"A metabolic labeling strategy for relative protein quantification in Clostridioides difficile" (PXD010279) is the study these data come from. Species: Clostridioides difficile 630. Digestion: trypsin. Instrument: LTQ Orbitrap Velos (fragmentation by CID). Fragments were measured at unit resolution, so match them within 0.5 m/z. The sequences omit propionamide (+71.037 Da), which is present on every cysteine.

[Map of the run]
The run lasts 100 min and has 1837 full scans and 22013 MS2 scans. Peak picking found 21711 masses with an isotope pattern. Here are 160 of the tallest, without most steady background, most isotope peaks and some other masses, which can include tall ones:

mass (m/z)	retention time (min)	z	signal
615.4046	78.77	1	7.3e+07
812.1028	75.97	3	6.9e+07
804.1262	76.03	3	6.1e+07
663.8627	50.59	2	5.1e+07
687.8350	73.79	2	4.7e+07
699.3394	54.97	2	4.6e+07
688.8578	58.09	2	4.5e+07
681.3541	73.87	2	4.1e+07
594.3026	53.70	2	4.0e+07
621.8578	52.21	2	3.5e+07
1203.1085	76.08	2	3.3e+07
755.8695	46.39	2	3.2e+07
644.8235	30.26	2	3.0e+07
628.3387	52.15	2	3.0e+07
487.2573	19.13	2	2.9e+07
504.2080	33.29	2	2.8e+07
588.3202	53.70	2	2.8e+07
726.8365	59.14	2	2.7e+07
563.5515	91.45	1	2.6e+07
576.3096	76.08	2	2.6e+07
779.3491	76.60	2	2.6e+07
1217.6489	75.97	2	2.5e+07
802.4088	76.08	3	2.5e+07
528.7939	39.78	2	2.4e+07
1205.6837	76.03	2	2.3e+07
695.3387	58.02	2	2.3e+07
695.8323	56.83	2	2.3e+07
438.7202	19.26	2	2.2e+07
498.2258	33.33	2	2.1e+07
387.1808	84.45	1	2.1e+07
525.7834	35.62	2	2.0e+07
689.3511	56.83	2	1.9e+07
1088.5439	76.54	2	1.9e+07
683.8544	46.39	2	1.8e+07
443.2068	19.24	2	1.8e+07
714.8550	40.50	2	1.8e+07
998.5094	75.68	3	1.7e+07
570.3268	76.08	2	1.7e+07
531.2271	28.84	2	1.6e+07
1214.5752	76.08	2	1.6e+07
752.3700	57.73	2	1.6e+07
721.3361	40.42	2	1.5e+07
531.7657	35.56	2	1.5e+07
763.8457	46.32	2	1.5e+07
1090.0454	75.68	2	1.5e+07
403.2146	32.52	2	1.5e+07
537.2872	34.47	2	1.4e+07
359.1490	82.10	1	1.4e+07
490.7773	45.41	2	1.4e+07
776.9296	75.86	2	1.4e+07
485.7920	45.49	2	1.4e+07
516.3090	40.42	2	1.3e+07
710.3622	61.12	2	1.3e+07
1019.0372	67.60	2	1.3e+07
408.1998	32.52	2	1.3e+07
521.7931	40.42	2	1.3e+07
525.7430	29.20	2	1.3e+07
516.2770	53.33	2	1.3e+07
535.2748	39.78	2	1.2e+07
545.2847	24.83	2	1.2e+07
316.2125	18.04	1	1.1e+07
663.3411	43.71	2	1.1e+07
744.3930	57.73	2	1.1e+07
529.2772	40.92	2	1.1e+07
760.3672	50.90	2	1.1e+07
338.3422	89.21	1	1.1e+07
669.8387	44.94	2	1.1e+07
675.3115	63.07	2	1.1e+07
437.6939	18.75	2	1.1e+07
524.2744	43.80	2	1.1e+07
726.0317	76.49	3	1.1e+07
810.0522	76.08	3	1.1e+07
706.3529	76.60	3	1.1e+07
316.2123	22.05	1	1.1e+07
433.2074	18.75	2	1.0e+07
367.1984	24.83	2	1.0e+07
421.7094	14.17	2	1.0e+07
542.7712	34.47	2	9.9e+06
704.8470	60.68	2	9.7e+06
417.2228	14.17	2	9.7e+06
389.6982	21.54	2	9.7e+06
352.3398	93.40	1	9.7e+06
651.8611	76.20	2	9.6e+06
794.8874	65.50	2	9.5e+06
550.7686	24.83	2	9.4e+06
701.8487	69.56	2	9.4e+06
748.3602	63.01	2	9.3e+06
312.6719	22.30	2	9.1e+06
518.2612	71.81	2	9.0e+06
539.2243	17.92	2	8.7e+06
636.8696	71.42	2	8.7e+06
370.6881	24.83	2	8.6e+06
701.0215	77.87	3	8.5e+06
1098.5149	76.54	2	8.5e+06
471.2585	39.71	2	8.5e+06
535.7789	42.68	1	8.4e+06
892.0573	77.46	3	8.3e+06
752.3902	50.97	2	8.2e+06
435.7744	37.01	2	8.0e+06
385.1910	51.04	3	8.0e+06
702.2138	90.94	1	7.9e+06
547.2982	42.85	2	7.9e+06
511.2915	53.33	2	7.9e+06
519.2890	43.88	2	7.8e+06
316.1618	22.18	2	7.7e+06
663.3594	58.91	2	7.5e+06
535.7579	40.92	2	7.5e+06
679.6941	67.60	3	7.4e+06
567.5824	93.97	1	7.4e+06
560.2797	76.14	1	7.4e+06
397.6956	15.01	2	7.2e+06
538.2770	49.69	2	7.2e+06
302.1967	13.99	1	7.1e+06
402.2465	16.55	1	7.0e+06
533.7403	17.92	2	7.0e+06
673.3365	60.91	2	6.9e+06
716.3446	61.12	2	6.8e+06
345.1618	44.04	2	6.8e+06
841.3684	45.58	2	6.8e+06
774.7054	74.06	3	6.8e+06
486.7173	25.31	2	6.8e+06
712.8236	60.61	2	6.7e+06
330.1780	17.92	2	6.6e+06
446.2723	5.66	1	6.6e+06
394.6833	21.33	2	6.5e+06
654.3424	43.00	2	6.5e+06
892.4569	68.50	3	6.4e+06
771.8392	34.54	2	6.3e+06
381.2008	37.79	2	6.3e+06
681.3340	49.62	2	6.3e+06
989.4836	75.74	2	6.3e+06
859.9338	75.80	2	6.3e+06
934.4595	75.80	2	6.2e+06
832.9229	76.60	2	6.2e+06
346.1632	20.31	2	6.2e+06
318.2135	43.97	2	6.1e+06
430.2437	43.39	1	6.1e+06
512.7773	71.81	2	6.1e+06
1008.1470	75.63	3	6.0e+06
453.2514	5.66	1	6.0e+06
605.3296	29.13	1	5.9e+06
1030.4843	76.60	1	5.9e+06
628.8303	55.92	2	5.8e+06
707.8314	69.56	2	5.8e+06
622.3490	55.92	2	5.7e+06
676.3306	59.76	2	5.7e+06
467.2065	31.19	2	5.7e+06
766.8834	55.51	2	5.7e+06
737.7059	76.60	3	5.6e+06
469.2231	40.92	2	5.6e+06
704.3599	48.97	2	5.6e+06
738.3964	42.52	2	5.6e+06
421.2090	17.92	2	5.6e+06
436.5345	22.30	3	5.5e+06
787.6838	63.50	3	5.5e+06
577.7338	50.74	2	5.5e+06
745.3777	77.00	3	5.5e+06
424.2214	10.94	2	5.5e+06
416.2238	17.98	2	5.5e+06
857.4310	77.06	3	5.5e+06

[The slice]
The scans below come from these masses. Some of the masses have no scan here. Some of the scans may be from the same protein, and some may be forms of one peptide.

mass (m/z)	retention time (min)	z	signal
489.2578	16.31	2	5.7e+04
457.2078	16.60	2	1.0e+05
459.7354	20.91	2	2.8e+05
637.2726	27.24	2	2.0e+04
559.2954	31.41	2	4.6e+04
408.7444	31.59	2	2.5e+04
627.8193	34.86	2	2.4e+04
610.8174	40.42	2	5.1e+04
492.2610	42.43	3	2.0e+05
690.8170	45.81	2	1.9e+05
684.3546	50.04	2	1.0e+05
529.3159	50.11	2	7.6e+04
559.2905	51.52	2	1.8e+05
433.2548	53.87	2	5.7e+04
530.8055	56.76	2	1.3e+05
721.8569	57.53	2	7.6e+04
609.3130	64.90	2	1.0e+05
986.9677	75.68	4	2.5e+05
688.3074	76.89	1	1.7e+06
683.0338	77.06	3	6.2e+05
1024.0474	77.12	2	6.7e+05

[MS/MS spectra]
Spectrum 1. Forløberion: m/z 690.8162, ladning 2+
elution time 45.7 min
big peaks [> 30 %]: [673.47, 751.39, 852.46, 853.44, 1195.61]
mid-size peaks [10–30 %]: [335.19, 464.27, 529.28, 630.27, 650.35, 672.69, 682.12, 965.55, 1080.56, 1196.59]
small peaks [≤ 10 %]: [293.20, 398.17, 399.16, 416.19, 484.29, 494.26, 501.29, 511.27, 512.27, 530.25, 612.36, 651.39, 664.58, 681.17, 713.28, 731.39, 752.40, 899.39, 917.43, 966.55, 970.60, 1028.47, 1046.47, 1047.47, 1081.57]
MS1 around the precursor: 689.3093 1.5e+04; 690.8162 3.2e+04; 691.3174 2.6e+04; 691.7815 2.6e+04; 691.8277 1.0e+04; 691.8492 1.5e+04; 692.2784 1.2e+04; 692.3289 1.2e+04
Fragment matches: 335.19 y3, 398.17 b4-H2O, 416.19 b4, 464.27 y4, 501.29 a5, 511.27 b5-H2O, 512.27 b5-NH3, 529.28 b5, 530.25 b5 isotope, 612.36 b6-H2O, 630.27 b6, 650.35 y5, 651.39 y5 isotope, 682.12 precursor-H2O 2+, 713.28 b7-H2O, 731.39 b7, 751.39 y6, 752.40 y6 isotope, 852.46 y7, 853.44 y7 isotope, 899.39 b8-H2O, 917.43 b8, 965.55 y8, 966.55 y8 isotope, 1028.47 b9-H2O, 1046.47 b9, 1047.47 b9 isotope, 1080.56 y9, 1081.57 y9 isotope, 1195.61 y10, 1196.59 y10 isotope
ID: GQDDITTWESTK (prob. 99%)
Source protein: Methionine--tRNA ligase (metG, Q181D9)

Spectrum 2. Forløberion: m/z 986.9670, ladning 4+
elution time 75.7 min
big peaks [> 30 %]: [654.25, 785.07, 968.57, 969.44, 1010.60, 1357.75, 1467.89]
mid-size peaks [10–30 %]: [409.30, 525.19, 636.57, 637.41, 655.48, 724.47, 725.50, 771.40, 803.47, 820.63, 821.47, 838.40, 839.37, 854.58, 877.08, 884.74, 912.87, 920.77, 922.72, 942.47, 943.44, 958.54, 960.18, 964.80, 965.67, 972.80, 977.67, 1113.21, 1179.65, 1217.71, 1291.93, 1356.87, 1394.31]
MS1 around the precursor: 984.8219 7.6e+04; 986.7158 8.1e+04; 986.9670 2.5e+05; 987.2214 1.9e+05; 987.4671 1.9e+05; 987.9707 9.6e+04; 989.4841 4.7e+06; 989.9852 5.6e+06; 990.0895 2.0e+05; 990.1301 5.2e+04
Fragment matches: -
ID: unidentified

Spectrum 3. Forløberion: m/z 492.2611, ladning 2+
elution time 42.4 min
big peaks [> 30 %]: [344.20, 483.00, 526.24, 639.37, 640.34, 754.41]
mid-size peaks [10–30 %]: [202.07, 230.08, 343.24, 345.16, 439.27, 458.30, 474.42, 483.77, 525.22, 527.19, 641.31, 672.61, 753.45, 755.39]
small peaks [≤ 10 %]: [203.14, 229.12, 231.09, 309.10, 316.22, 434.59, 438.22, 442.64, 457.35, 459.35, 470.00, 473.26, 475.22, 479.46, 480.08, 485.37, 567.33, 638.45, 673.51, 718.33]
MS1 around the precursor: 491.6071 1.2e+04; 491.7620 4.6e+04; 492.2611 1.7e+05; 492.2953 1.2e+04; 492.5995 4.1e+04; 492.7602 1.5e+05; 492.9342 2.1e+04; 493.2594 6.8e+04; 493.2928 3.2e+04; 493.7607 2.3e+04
Fragment matches: -
ID: unknown

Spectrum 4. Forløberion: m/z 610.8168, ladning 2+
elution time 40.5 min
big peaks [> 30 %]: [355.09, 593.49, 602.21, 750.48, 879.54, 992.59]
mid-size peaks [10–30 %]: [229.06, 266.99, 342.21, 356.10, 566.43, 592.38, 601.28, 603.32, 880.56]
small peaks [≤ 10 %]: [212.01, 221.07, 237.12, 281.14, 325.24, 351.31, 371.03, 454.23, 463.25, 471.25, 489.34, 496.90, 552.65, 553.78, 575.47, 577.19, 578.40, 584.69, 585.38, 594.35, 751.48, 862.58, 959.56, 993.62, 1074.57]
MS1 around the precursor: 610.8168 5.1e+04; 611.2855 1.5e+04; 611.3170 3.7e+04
Fragment matches: 212.01 b2-NH3, 229.06 b2, 325.24 b3-NH3, 342.21 b3, 454.23 b4-NH3, 471.25 b4, 489.34 y4, 496.90 y8 2+, 585.38 y5-H2O, 601.28 b5-NH3, 602.21 precursor-H2O 2+, 750.48 y6, 751.48 y6 isotope, 862.58 y7-NH3, 879.54 y7, 880.56 y7 isotope, 992.59 y8, 993.62 y8 isotope, 1074.57 b9
ID: NNIEFNTIQK (prob. 99%)
Source protein: CRISPR-associated ATP-dependent helicase (CD630_24510, Q182D7)

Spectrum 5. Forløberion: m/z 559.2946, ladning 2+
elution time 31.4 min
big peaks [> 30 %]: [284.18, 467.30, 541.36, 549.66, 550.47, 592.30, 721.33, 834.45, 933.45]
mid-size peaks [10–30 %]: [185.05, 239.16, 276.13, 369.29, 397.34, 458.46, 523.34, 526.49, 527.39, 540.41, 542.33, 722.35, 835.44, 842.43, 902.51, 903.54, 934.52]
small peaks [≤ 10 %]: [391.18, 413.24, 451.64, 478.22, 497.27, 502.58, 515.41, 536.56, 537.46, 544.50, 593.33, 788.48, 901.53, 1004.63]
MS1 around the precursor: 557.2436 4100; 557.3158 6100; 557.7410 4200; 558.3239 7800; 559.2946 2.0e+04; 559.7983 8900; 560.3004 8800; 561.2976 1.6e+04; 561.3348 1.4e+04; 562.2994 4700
Fragment matches: 185.05 b2, 276.13 y2, 284.18 b3, 369.29 a4, 391.18 y3, 397.34 b4, 458.46 y8-H2O 2+, 467.30 y8 2+, 478.22 y4, 550.47 precursor-H2O 2+, 592.30 y5, 593.33 y5 isotope, 721.33 y6, 722.35 y6 isotope, 834.45 y7, 835.44 y7 isotope, 842.43 b8, 933.45 y8, 934.52 y8 isotope, 1004.63 y9
ID: IAVIENSDTR (prob. 99%)
Source protein: Diguanylate kinase signaling protein (CD630_07070, Q189Q1)

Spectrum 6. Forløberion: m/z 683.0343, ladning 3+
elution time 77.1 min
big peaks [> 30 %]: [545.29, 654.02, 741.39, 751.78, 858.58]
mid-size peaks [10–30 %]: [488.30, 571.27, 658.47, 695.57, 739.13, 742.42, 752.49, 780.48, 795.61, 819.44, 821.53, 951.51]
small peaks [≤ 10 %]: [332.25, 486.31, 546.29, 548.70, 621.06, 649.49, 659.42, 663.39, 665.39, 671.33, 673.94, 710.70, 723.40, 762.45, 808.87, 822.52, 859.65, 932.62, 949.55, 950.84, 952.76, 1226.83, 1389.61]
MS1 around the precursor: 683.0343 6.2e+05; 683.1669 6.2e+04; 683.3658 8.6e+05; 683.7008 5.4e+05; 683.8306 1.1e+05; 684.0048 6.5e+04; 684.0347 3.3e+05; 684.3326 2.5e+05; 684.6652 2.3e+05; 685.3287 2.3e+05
Fragment matches: 332.25 y3, 488.30 y5, 545.29 y6, 546.29 y6 isotope, 548.70 y10 2+, 571.27 b6, 654.02 y12 2+, 658.47 y7, 659.42 y7 isotope, 695.57 b13 2+, 710.70 y13 2+, 723.40 b8-H2O, 739.13 y14 2+, 741.39 b8, 742.42 b8 isotope, 751.78 b14 2+, 780.48 b15 2+, 795.61 y15 2+, 808.87 b16 2+, 821.53 y8, 822.52 y8 isotope, 858.58 b17 2+, 949.55 y9, 951.51 b10, 1226.83 b12, 1389.61 b13
ID: AAADEIGLPLFQYLGGVNAK (prob. 99%)
Source protein: Enolase (eno, Q181T5)

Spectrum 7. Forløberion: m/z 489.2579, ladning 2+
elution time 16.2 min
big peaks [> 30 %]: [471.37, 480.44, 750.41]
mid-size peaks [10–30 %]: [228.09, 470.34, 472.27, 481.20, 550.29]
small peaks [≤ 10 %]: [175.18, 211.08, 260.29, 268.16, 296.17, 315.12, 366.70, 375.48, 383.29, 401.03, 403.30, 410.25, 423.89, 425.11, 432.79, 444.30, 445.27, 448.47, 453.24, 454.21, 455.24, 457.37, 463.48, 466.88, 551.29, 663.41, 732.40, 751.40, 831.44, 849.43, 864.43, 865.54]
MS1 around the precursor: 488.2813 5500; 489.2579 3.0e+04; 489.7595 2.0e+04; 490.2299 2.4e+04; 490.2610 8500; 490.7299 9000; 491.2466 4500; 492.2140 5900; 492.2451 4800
Fragment matches: 211.08 b2-NH3, 228.09 b2, 315.12 b3, 403.30 y3, 410.25 b4-H2O, 432.79 y7 2+, 480.44 precursor-H2O 2+, 550.29 y4, 551.29 y4 isotope, 663.41 y5, 732.40 y6-H2O, 750.41 y6, 751.40 y6 isotope, 831.44 b7, 864.43 y7, 865.54 y7 isotope
ID: INSIM(ox)QQK (prob. 99%)
Source protein: CRISPR-associated ATP-dependent helicase (CD630_24510, Q182D7)

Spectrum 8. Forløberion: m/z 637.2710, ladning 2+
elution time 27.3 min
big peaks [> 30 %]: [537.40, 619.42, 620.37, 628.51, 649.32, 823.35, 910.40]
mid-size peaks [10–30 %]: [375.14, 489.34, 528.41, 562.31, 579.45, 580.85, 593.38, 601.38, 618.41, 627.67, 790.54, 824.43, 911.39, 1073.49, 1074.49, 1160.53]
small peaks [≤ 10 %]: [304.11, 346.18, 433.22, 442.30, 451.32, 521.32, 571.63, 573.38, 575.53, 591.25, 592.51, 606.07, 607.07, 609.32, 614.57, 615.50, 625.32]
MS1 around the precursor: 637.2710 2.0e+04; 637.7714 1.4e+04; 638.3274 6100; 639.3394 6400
Fragment matches: 304.11 y2, 346.18 b3-H2O, 433.22 y3 or b4-H2O, 451.32 b4, 528.41 y8-H2O 2+, 537.40 y8 2+, 562.31 y4, 580.85 y9 2+, 625.32 b5, 628.51 precursor-H2O 2+, 649.32 y5, 823.35 y6, 824.43 y6 isotope, 910.40 y7, 911.39 y7 isotope, 1073.49 y8, 1074.49 y8 isotope, 1160.53 y9
ID: ISYSCSEEER (prob. 99%)
Source protein: CRISPR-associated ATP-dependent helicase (CD630_24510, Q182D7)

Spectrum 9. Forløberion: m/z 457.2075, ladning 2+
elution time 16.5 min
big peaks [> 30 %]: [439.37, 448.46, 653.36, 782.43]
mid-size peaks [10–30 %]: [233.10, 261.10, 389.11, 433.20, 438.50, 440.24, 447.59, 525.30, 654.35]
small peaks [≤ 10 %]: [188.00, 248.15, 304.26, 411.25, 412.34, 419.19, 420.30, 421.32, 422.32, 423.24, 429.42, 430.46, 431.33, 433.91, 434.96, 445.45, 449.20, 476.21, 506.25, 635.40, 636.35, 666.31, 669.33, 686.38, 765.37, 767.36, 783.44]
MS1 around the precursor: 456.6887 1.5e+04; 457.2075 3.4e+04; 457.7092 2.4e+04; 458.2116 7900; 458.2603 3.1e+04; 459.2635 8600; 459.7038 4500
Fragment matches: 233.10 a2, 248.15 y2, 261.10 b2, 389.11 b3, 411.25 y3, 448.46 precursor-H2O 2+, 525.30 y4, 635.40 y5-H2O, 636.35 y5-NH3, 653.36 y5, 654.35 y5 isotope, 666.31 b5, 765.37 y6-NH3, 767.36 b6, 782.43 y6, 783.44 y6 isotope
ID: MEQNYTK (prob. 99%)
Source protein: Lon protease (lon, Q180E4)

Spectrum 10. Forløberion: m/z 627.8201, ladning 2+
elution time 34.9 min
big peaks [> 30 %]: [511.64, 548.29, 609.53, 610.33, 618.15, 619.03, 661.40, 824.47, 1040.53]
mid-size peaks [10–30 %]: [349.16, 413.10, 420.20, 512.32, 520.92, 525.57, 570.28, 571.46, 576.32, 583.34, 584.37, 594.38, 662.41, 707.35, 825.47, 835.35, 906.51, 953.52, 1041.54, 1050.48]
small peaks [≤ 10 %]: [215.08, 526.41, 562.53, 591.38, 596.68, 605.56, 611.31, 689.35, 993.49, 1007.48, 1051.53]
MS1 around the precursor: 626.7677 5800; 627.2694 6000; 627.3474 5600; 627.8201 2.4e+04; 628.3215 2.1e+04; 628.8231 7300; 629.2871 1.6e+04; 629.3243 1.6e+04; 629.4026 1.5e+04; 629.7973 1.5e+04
Fragment matches: 215.08 b2, 349.16 y3, 420.20 y4, 520.92 y9 2+, 548.29 y5, 576.32 b5-H2O, 594.38 b5, 619.03 precursor-H2O 2+, 661.40 y6, 662.41 y6 isotope, 689.35 b6-H2O, 707.35 b6, 824.47 y7, 825.47 y7 isotope, 835.35 b7, 906.51 b8, 953.52 y8, 993.49 b9, 1040.53 y9, 1041.54 y9 isotope
ID: LTSEYIQASSR (prob. 99%)
Source protein: DNA helicase (CD630_31490, Q184Y6)

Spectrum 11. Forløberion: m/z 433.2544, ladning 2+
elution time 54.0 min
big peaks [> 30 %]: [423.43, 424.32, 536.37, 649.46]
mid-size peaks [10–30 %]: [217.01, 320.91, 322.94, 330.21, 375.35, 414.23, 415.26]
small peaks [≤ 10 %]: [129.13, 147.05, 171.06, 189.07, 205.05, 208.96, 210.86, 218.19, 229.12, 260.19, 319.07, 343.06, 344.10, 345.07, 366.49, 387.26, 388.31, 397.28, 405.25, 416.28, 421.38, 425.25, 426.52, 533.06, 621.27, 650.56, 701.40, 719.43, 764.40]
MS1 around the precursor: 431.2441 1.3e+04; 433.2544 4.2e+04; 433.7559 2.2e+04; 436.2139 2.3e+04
Fragment matches: 129.13 y1-H2O, 147.05 y1, 189.07 a2, 217.01 b2, 260.19 y2, 330.21 b3, 405.25 y3-H2O, 415.26 a4, 423.43 y3, 424.32 precursor-H2O 2+, 536.37 y4, 649.46 y5, 650.56 y5 isotope, 701.40 b6-H2O, 719.43 b6, 764.40 y6
ID: TDLLYLK (prob. 99%)
Source protein: Single-stranded-DNA-specific exonuclease RecJ (recJ, Q183I1)

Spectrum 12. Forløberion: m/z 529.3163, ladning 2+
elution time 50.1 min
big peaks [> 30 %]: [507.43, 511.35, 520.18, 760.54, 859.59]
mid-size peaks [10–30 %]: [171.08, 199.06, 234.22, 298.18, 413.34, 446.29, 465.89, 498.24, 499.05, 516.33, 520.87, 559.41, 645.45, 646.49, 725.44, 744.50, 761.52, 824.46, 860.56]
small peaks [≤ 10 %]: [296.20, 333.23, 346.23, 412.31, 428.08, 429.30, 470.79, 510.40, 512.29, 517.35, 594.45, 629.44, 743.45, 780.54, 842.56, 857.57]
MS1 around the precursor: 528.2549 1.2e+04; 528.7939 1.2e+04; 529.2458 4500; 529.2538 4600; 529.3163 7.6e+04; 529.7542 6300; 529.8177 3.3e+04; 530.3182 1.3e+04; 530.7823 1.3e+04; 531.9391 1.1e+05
Fragment matches: 296.20 b3-H2O, 346.23 y3, 413.34 b4, 520.18 precursor-H2O 2+, 645.45 y6, 744.50 y7, 857.57 y8
ID: ISIVGLEAQK (prob. 85%)
Source protein: V-type sodium ATP synthase subunit I (atpI, Q184E8)

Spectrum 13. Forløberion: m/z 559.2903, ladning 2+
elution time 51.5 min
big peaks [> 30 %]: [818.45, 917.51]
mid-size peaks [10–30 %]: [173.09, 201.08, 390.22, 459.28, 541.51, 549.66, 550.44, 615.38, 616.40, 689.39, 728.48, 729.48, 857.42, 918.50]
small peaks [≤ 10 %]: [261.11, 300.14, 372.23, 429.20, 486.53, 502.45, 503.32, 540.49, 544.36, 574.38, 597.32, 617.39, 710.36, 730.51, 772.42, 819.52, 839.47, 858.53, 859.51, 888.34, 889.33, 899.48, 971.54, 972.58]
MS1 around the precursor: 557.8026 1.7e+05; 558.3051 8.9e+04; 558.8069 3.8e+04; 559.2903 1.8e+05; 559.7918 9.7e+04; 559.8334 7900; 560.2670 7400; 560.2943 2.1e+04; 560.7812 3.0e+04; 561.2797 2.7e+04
Fragment matches: 173.09 a2, 201.08 b2, 261.11 y2, 300.14 b3, 372.23 y3-H2O, 390.22 y3, 429.20 b4, 459.28 y8 2+, 503.32 y4, 544.36 b5, 550.44 precursor-H2O 2+, 574.38 y5, 597.32 b6-H2O, 615.38 b6, 689.39 y6, 710.36 b7-H2O, 728.48 b7, 818.45 y7, 819.52 y7 isotope, 839.47 b8-H2O, 857.42 b8, 858.53 b8 isotope, 899.48 y8-H2O, 917.51 y8, 918.50 y8 isotope, 971.54 b9
ID: SIVEDALENK (prob. 99%)
Source protein: CRISPR-associated ATP-dependent helicase (CD630_24510, Q182D7)

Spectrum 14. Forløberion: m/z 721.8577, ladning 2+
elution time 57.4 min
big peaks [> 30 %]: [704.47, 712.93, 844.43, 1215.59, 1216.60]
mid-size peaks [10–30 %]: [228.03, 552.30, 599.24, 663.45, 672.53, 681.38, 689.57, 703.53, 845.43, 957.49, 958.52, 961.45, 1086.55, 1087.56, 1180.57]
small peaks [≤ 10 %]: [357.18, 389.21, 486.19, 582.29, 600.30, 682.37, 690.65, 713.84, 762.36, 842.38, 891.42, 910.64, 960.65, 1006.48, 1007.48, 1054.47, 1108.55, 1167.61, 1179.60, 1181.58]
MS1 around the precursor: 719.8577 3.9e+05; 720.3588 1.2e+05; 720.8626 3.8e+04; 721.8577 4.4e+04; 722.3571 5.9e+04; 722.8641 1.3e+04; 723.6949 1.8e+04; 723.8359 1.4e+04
Fragment matches: 228.03 b2, 357.18 b3, 389.21 y3, 486.19 b4, 552.30 y4, 582.29 b5-NH3, 599.24 b5, 600.30 b5 isotope, 663.45 y10-H2O 2+ or y5-H2O, 672.53 y10 2+, 681.38 y5, 682.37 y5 isotope, 712.93 precursor-H2O 2+, 762.36 b6, 844.43 y6, 845.43 y6 isotope, 891.42 b7, 957.49 y7, 958.52 y7 isotope, 1054.47 b8, 1086.55 y8, 1087.56 y8 isotope, 1167.61 b9, 1215.59 y9, 1216.60 y9 isotope
ID: VQEEIYEYIEK (prob. 99%)
Source protein: CRISPR-associated ATP-dependent helicase (CD630_24510, Q182D7)

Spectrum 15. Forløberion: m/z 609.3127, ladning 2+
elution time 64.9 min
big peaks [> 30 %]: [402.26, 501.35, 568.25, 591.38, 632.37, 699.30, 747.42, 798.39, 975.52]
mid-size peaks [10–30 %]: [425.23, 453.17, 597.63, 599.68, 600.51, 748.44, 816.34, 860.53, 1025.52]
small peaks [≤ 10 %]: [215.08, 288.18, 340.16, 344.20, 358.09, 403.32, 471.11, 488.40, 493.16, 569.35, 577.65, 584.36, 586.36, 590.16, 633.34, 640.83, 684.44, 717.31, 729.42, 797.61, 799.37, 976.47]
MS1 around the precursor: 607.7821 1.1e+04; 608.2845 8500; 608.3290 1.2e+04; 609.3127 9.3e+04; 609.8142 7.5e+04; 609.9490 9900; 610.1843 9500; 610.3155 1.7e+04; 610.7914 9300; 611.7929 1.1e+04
Fragment matches: 215.08 a2, 288.18 y2, 340.16 b3-H2O, 358.09 b3, 402.26 y3, 403.32 y3 isotope, 453.17 b4-H2O, 471.11 b4, 488.40 y8 2+, 501.35 y4, 568.25 b5-H2O, 569.35 b5-H2O isotope, 586.36 b5, 600.51 precursor-H2O 2+, 632.37 y5, 633.34 y5 isotope, 699.30 b6-H2O, 717.31 b6, 729.42 y6-H2O, 747.42 y6, 748.44 y6 isotope, 798.39 b7-H2O, 799.37 b7-H2O isotope, 816.34 b7, 860.53 y7, 975.52 y8, 976.47 y8 isotope, 1025.52 b9-H2O
ID: EIDLDMVNIR (prob. 99%)
Source protein: Single-stranded-DNA-specific exonuclease RecJ (recJ, Q183I1)

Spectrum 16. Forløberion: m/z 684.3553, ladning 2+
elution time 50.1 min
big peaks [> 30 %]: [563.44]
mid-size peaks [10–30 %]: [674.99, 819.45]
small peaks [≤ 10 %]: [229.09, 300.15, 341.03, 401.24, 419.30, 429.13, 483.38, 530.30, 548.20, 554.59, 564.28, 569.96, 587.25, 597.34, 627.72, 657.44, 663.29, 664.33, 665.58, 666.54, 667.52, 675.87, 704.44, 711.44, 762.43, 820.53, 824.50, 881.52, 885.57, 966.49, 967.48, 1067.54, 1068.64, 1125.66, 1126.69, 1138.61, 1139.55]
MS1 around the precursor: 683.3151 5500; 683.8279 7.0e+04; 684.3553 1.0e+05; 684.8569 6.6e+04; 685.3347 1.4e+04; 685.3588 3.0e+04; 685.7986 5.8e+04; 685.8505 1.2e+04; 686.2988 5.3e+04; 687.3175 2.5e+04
Fragment matches: 483.38 y4, 563.44 y10 2+, 597.34 y5, 657.44 b6, 674.99 precursor-H2O 2+, 711.44 y6, 881.52 y8, 885.57 b8, 1125.66 y10, 1126.69 y10 isotope
ID: LEPFGLNNPNPR (prob. 99%)
Source protein: Single-stranded-DNA-specific exonuclease RecJ (recJ, Q183I1)

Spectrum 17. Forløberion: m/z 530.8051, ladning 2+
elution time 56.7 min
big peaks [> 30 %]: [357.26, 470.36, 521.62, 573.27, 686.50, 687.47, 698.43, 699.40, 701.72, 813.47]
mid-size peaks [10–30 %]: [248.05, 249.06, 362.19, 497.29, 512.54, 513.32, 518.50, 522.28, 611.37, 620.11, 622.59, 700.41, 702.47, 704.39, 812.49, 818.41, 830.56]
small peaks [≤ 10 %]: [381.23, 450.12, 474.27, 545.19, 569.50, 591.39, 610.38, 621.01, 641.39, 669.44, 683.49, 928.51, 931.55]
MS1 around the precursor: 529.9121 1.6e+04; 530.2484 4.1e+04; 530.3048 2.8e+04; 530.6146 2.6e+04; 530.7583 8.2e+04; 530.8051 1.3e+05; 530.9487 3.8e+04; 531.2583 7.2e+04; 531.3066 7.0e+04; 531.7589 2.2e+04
Fragment matches: 357.26 y3, 470.36 y4, 474.27 b4-H2O, 521.62 precursor-H2O 2+, 569.50 y5, 573.27 b5-H2O, 591.39 b5, 683.49 y6, 704.39 b6, 830.56 y7, 931.55 y8
ID: ETFNVIPLK (prob. 99%)
Source protein: Single-stranded-DNA-specific exonuclease RecJ (recJ, Q183I1)

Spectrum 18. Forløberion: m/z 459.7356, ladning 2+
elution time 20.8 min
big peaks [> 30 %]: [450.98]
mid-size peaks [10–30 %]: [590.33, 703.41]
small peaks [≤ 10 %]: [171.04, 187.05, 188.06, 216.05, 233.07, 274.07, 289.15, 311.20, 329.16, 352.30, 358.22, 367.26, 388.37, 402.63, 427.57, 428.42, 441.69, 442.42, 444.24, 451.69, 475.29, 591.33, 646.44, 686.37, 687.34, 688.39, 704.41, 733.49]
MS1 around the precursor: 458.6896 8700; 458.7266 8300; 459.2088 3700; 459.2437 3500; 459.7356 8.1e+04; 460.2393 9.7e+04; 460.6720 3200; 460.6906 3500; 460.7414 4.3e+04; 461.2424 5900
Fragment matches: 188.06 a2, 216.05 b2, 289.15 y2, 311.20 b3-H2O, 329.16 b3, 444.24 b4, 450.98 precursor-H2O 2+, 451.69 precursor-NH3 2+, 475.29 y4, 590.33 y5, 591.33 y5 isotope, 686.37 y6-NH3, 703.41 y6, 704.41 y6 isotope
ID: NTIDSVNR (prob. 99%)
Source protein: CRISPR-associated ATP-dependent helicase (CD630_24510, Q182D7)

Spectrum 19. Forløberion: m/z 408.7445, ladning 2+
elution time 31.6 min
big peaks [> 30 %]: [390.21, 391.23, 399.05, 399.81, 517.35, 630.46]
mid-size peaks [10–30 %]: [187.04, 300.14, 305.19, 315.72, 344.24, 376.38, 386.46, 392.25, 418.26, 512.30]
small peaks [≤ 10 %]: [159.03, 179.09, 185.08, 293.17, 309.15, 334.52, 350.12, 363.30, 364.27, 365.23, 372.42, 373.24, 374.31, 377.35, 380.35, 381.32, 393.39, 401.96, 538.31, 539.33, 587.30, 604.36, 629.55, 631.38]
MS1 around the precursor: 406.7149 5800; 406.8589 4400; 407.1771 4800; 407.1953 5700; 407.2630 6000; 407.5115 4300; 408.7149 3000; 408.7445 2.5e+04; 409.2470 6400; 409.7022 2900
Fragment matches: 159.03 a2, 187.04 b2, 300.14 b3, 305.19 y3, 315.72 y6 2+, 380.35 y7 2+, 399.81 precursor-H2O 2+, 418.26 y4, 512.30 b5, 517.35 y5, 630.46 y6, 631.38 y6 isotope
ID: GEIVLTGK (prob. 99%)
Source protein: Lon protease (lon, Q180E4)

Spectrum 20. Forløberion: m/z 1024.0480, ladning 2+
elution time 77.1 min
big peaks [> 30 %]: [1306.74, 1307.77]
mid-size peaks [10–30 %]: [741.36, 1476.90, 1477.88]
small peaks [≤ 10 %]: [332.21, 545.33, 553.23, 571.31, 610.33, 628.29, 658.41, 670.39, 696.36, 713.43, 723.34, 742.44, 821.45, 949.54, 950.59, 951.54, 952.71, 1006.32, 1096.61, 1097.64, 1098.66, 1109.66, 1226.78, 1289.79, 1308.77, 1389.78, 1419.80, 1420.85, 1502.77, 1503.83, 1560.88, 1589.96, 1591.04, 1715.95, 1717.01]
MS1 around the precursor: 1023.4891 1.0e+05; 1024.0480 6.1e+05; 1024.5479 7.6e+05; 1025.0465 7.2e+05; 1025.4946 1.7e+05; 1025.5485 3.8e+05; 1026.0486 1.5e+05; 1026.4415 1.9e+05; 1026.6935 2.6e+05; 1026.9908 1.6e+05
Same neutral mass as scan 6, at another charge and at about the same time. Recurring here: scan 6's b10, b12, b13, y3, y6, y7, y8 and y9.
Fragment matches: 332.21 y3, 545.33 y6, 553.23 b6-H2O, 571.31 b6, 610.33 b7-H2O, 628.29 b7, 658.41 y7, 713.43 a8, 723.34 b8-H2O, 741.36 b8, 742.44 b8 isotope, 821.45 y8, 949.54 y9, 950.59 y9 isotope, 951.54 b10, 952.71 b10 isotope, 1096.61 y10, 1097.64 y10 isotope, 1226.78 b12, 1289.79 y12-NH3, 1306.74 y12, 1307.77 y12 isotope, 1389.78 b13, 1419.80 y13, 1420.85 y13 isotope, 1476.90 y14, 1477.88 y14 isotope, 1502.77 b14, 1503.83 b14 isotope, 1589.96 y15, 1591.04 y15 isotope, 1715.95 b17, 1717.01 b17 isotope
ID: AAADEIGLPLFQYLGGVNAK (prob. 99%)
Source protein: Enolase (eno, Q181T5)

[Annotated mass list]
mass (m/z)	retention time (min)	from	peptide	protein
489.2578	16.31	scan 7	INSIM(ox)QQK	CRISPR-associated ATP-dependent helicase (Q182D7)
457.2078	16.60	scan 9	MEQNYTK	lon
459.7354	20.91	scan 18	NTIDSVNR	CRISPR-associated ATP-dependent helicase (Q182D7)
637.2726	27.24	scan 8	ISYSCSEEER	CRISPR-associated ATP-dependent helicase (Q182D7)
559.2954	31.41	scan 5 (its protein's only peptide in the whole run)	IAVIENSDTR	Diguanylate kinase signaling protein (Q189Q1) (rests on one peptide)
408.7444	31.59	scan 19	GEIVLTGK	lon
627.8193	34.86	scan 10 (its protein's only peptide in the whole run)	LTSEYIQASSR	DNA helicase (Q184Y6) (rests on one peptide)
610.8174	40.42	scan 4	NNIEFNTIQK	CRISPR-associated ATP-dependent helicase (Q182D7)
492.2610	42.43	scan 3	unknown	-
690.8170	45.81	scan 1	GQDDITTWESTK	metG
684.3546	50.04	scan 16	LEPFGLNNPNPR	recJ
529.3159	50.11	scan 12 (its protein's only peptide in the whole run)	ISIVGLEAQK	atpI (rests on one peptide)
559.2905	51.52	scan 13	SIVEDALENK	CRISPR-associated ATP-dependent helicase (Q182D7)
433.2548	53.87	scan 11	TDLLYLK	recJ
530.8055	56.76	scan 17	ETFNVIPLK	recJ
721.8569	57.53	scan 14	VQEEIYEYIEK	CRISPR-associated ATP-dependent helicase (Q182D7)
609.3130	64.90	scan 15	EIDLDMVNIR	recJ
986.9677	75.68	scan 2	unknown	-
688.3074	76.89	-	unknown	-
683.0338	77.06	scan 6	AAADEIGLPLFQYLGGVNAK	eno
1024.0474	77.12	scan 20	AAADEIGLPLFQYLGGVNAK	eno

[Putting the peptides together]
- Scans 4, 7, 8, 13, 14 and 18: 6 peptides of CRISPR-associated ATP-dependent helicase (CD630_24510, Q182D7). These scans cover residues 65-72, 79-88, 151-161, 278-287, 517-526 and 534-541 of its 802 residues.
- Scans 9 and 19: 2 peptides of Lon protease (lon, Q180E4). These scans cover residues 1-7 and 629-636 of its 787 residues.
- Scans 11, 15, 16 and 17: 4 peptides of Single-stranded-DNA-specific exonuclease RecJ (recJ, Q183I1). These scans cover residues 474-485, 708-714 and 739-757 of its 816 residues.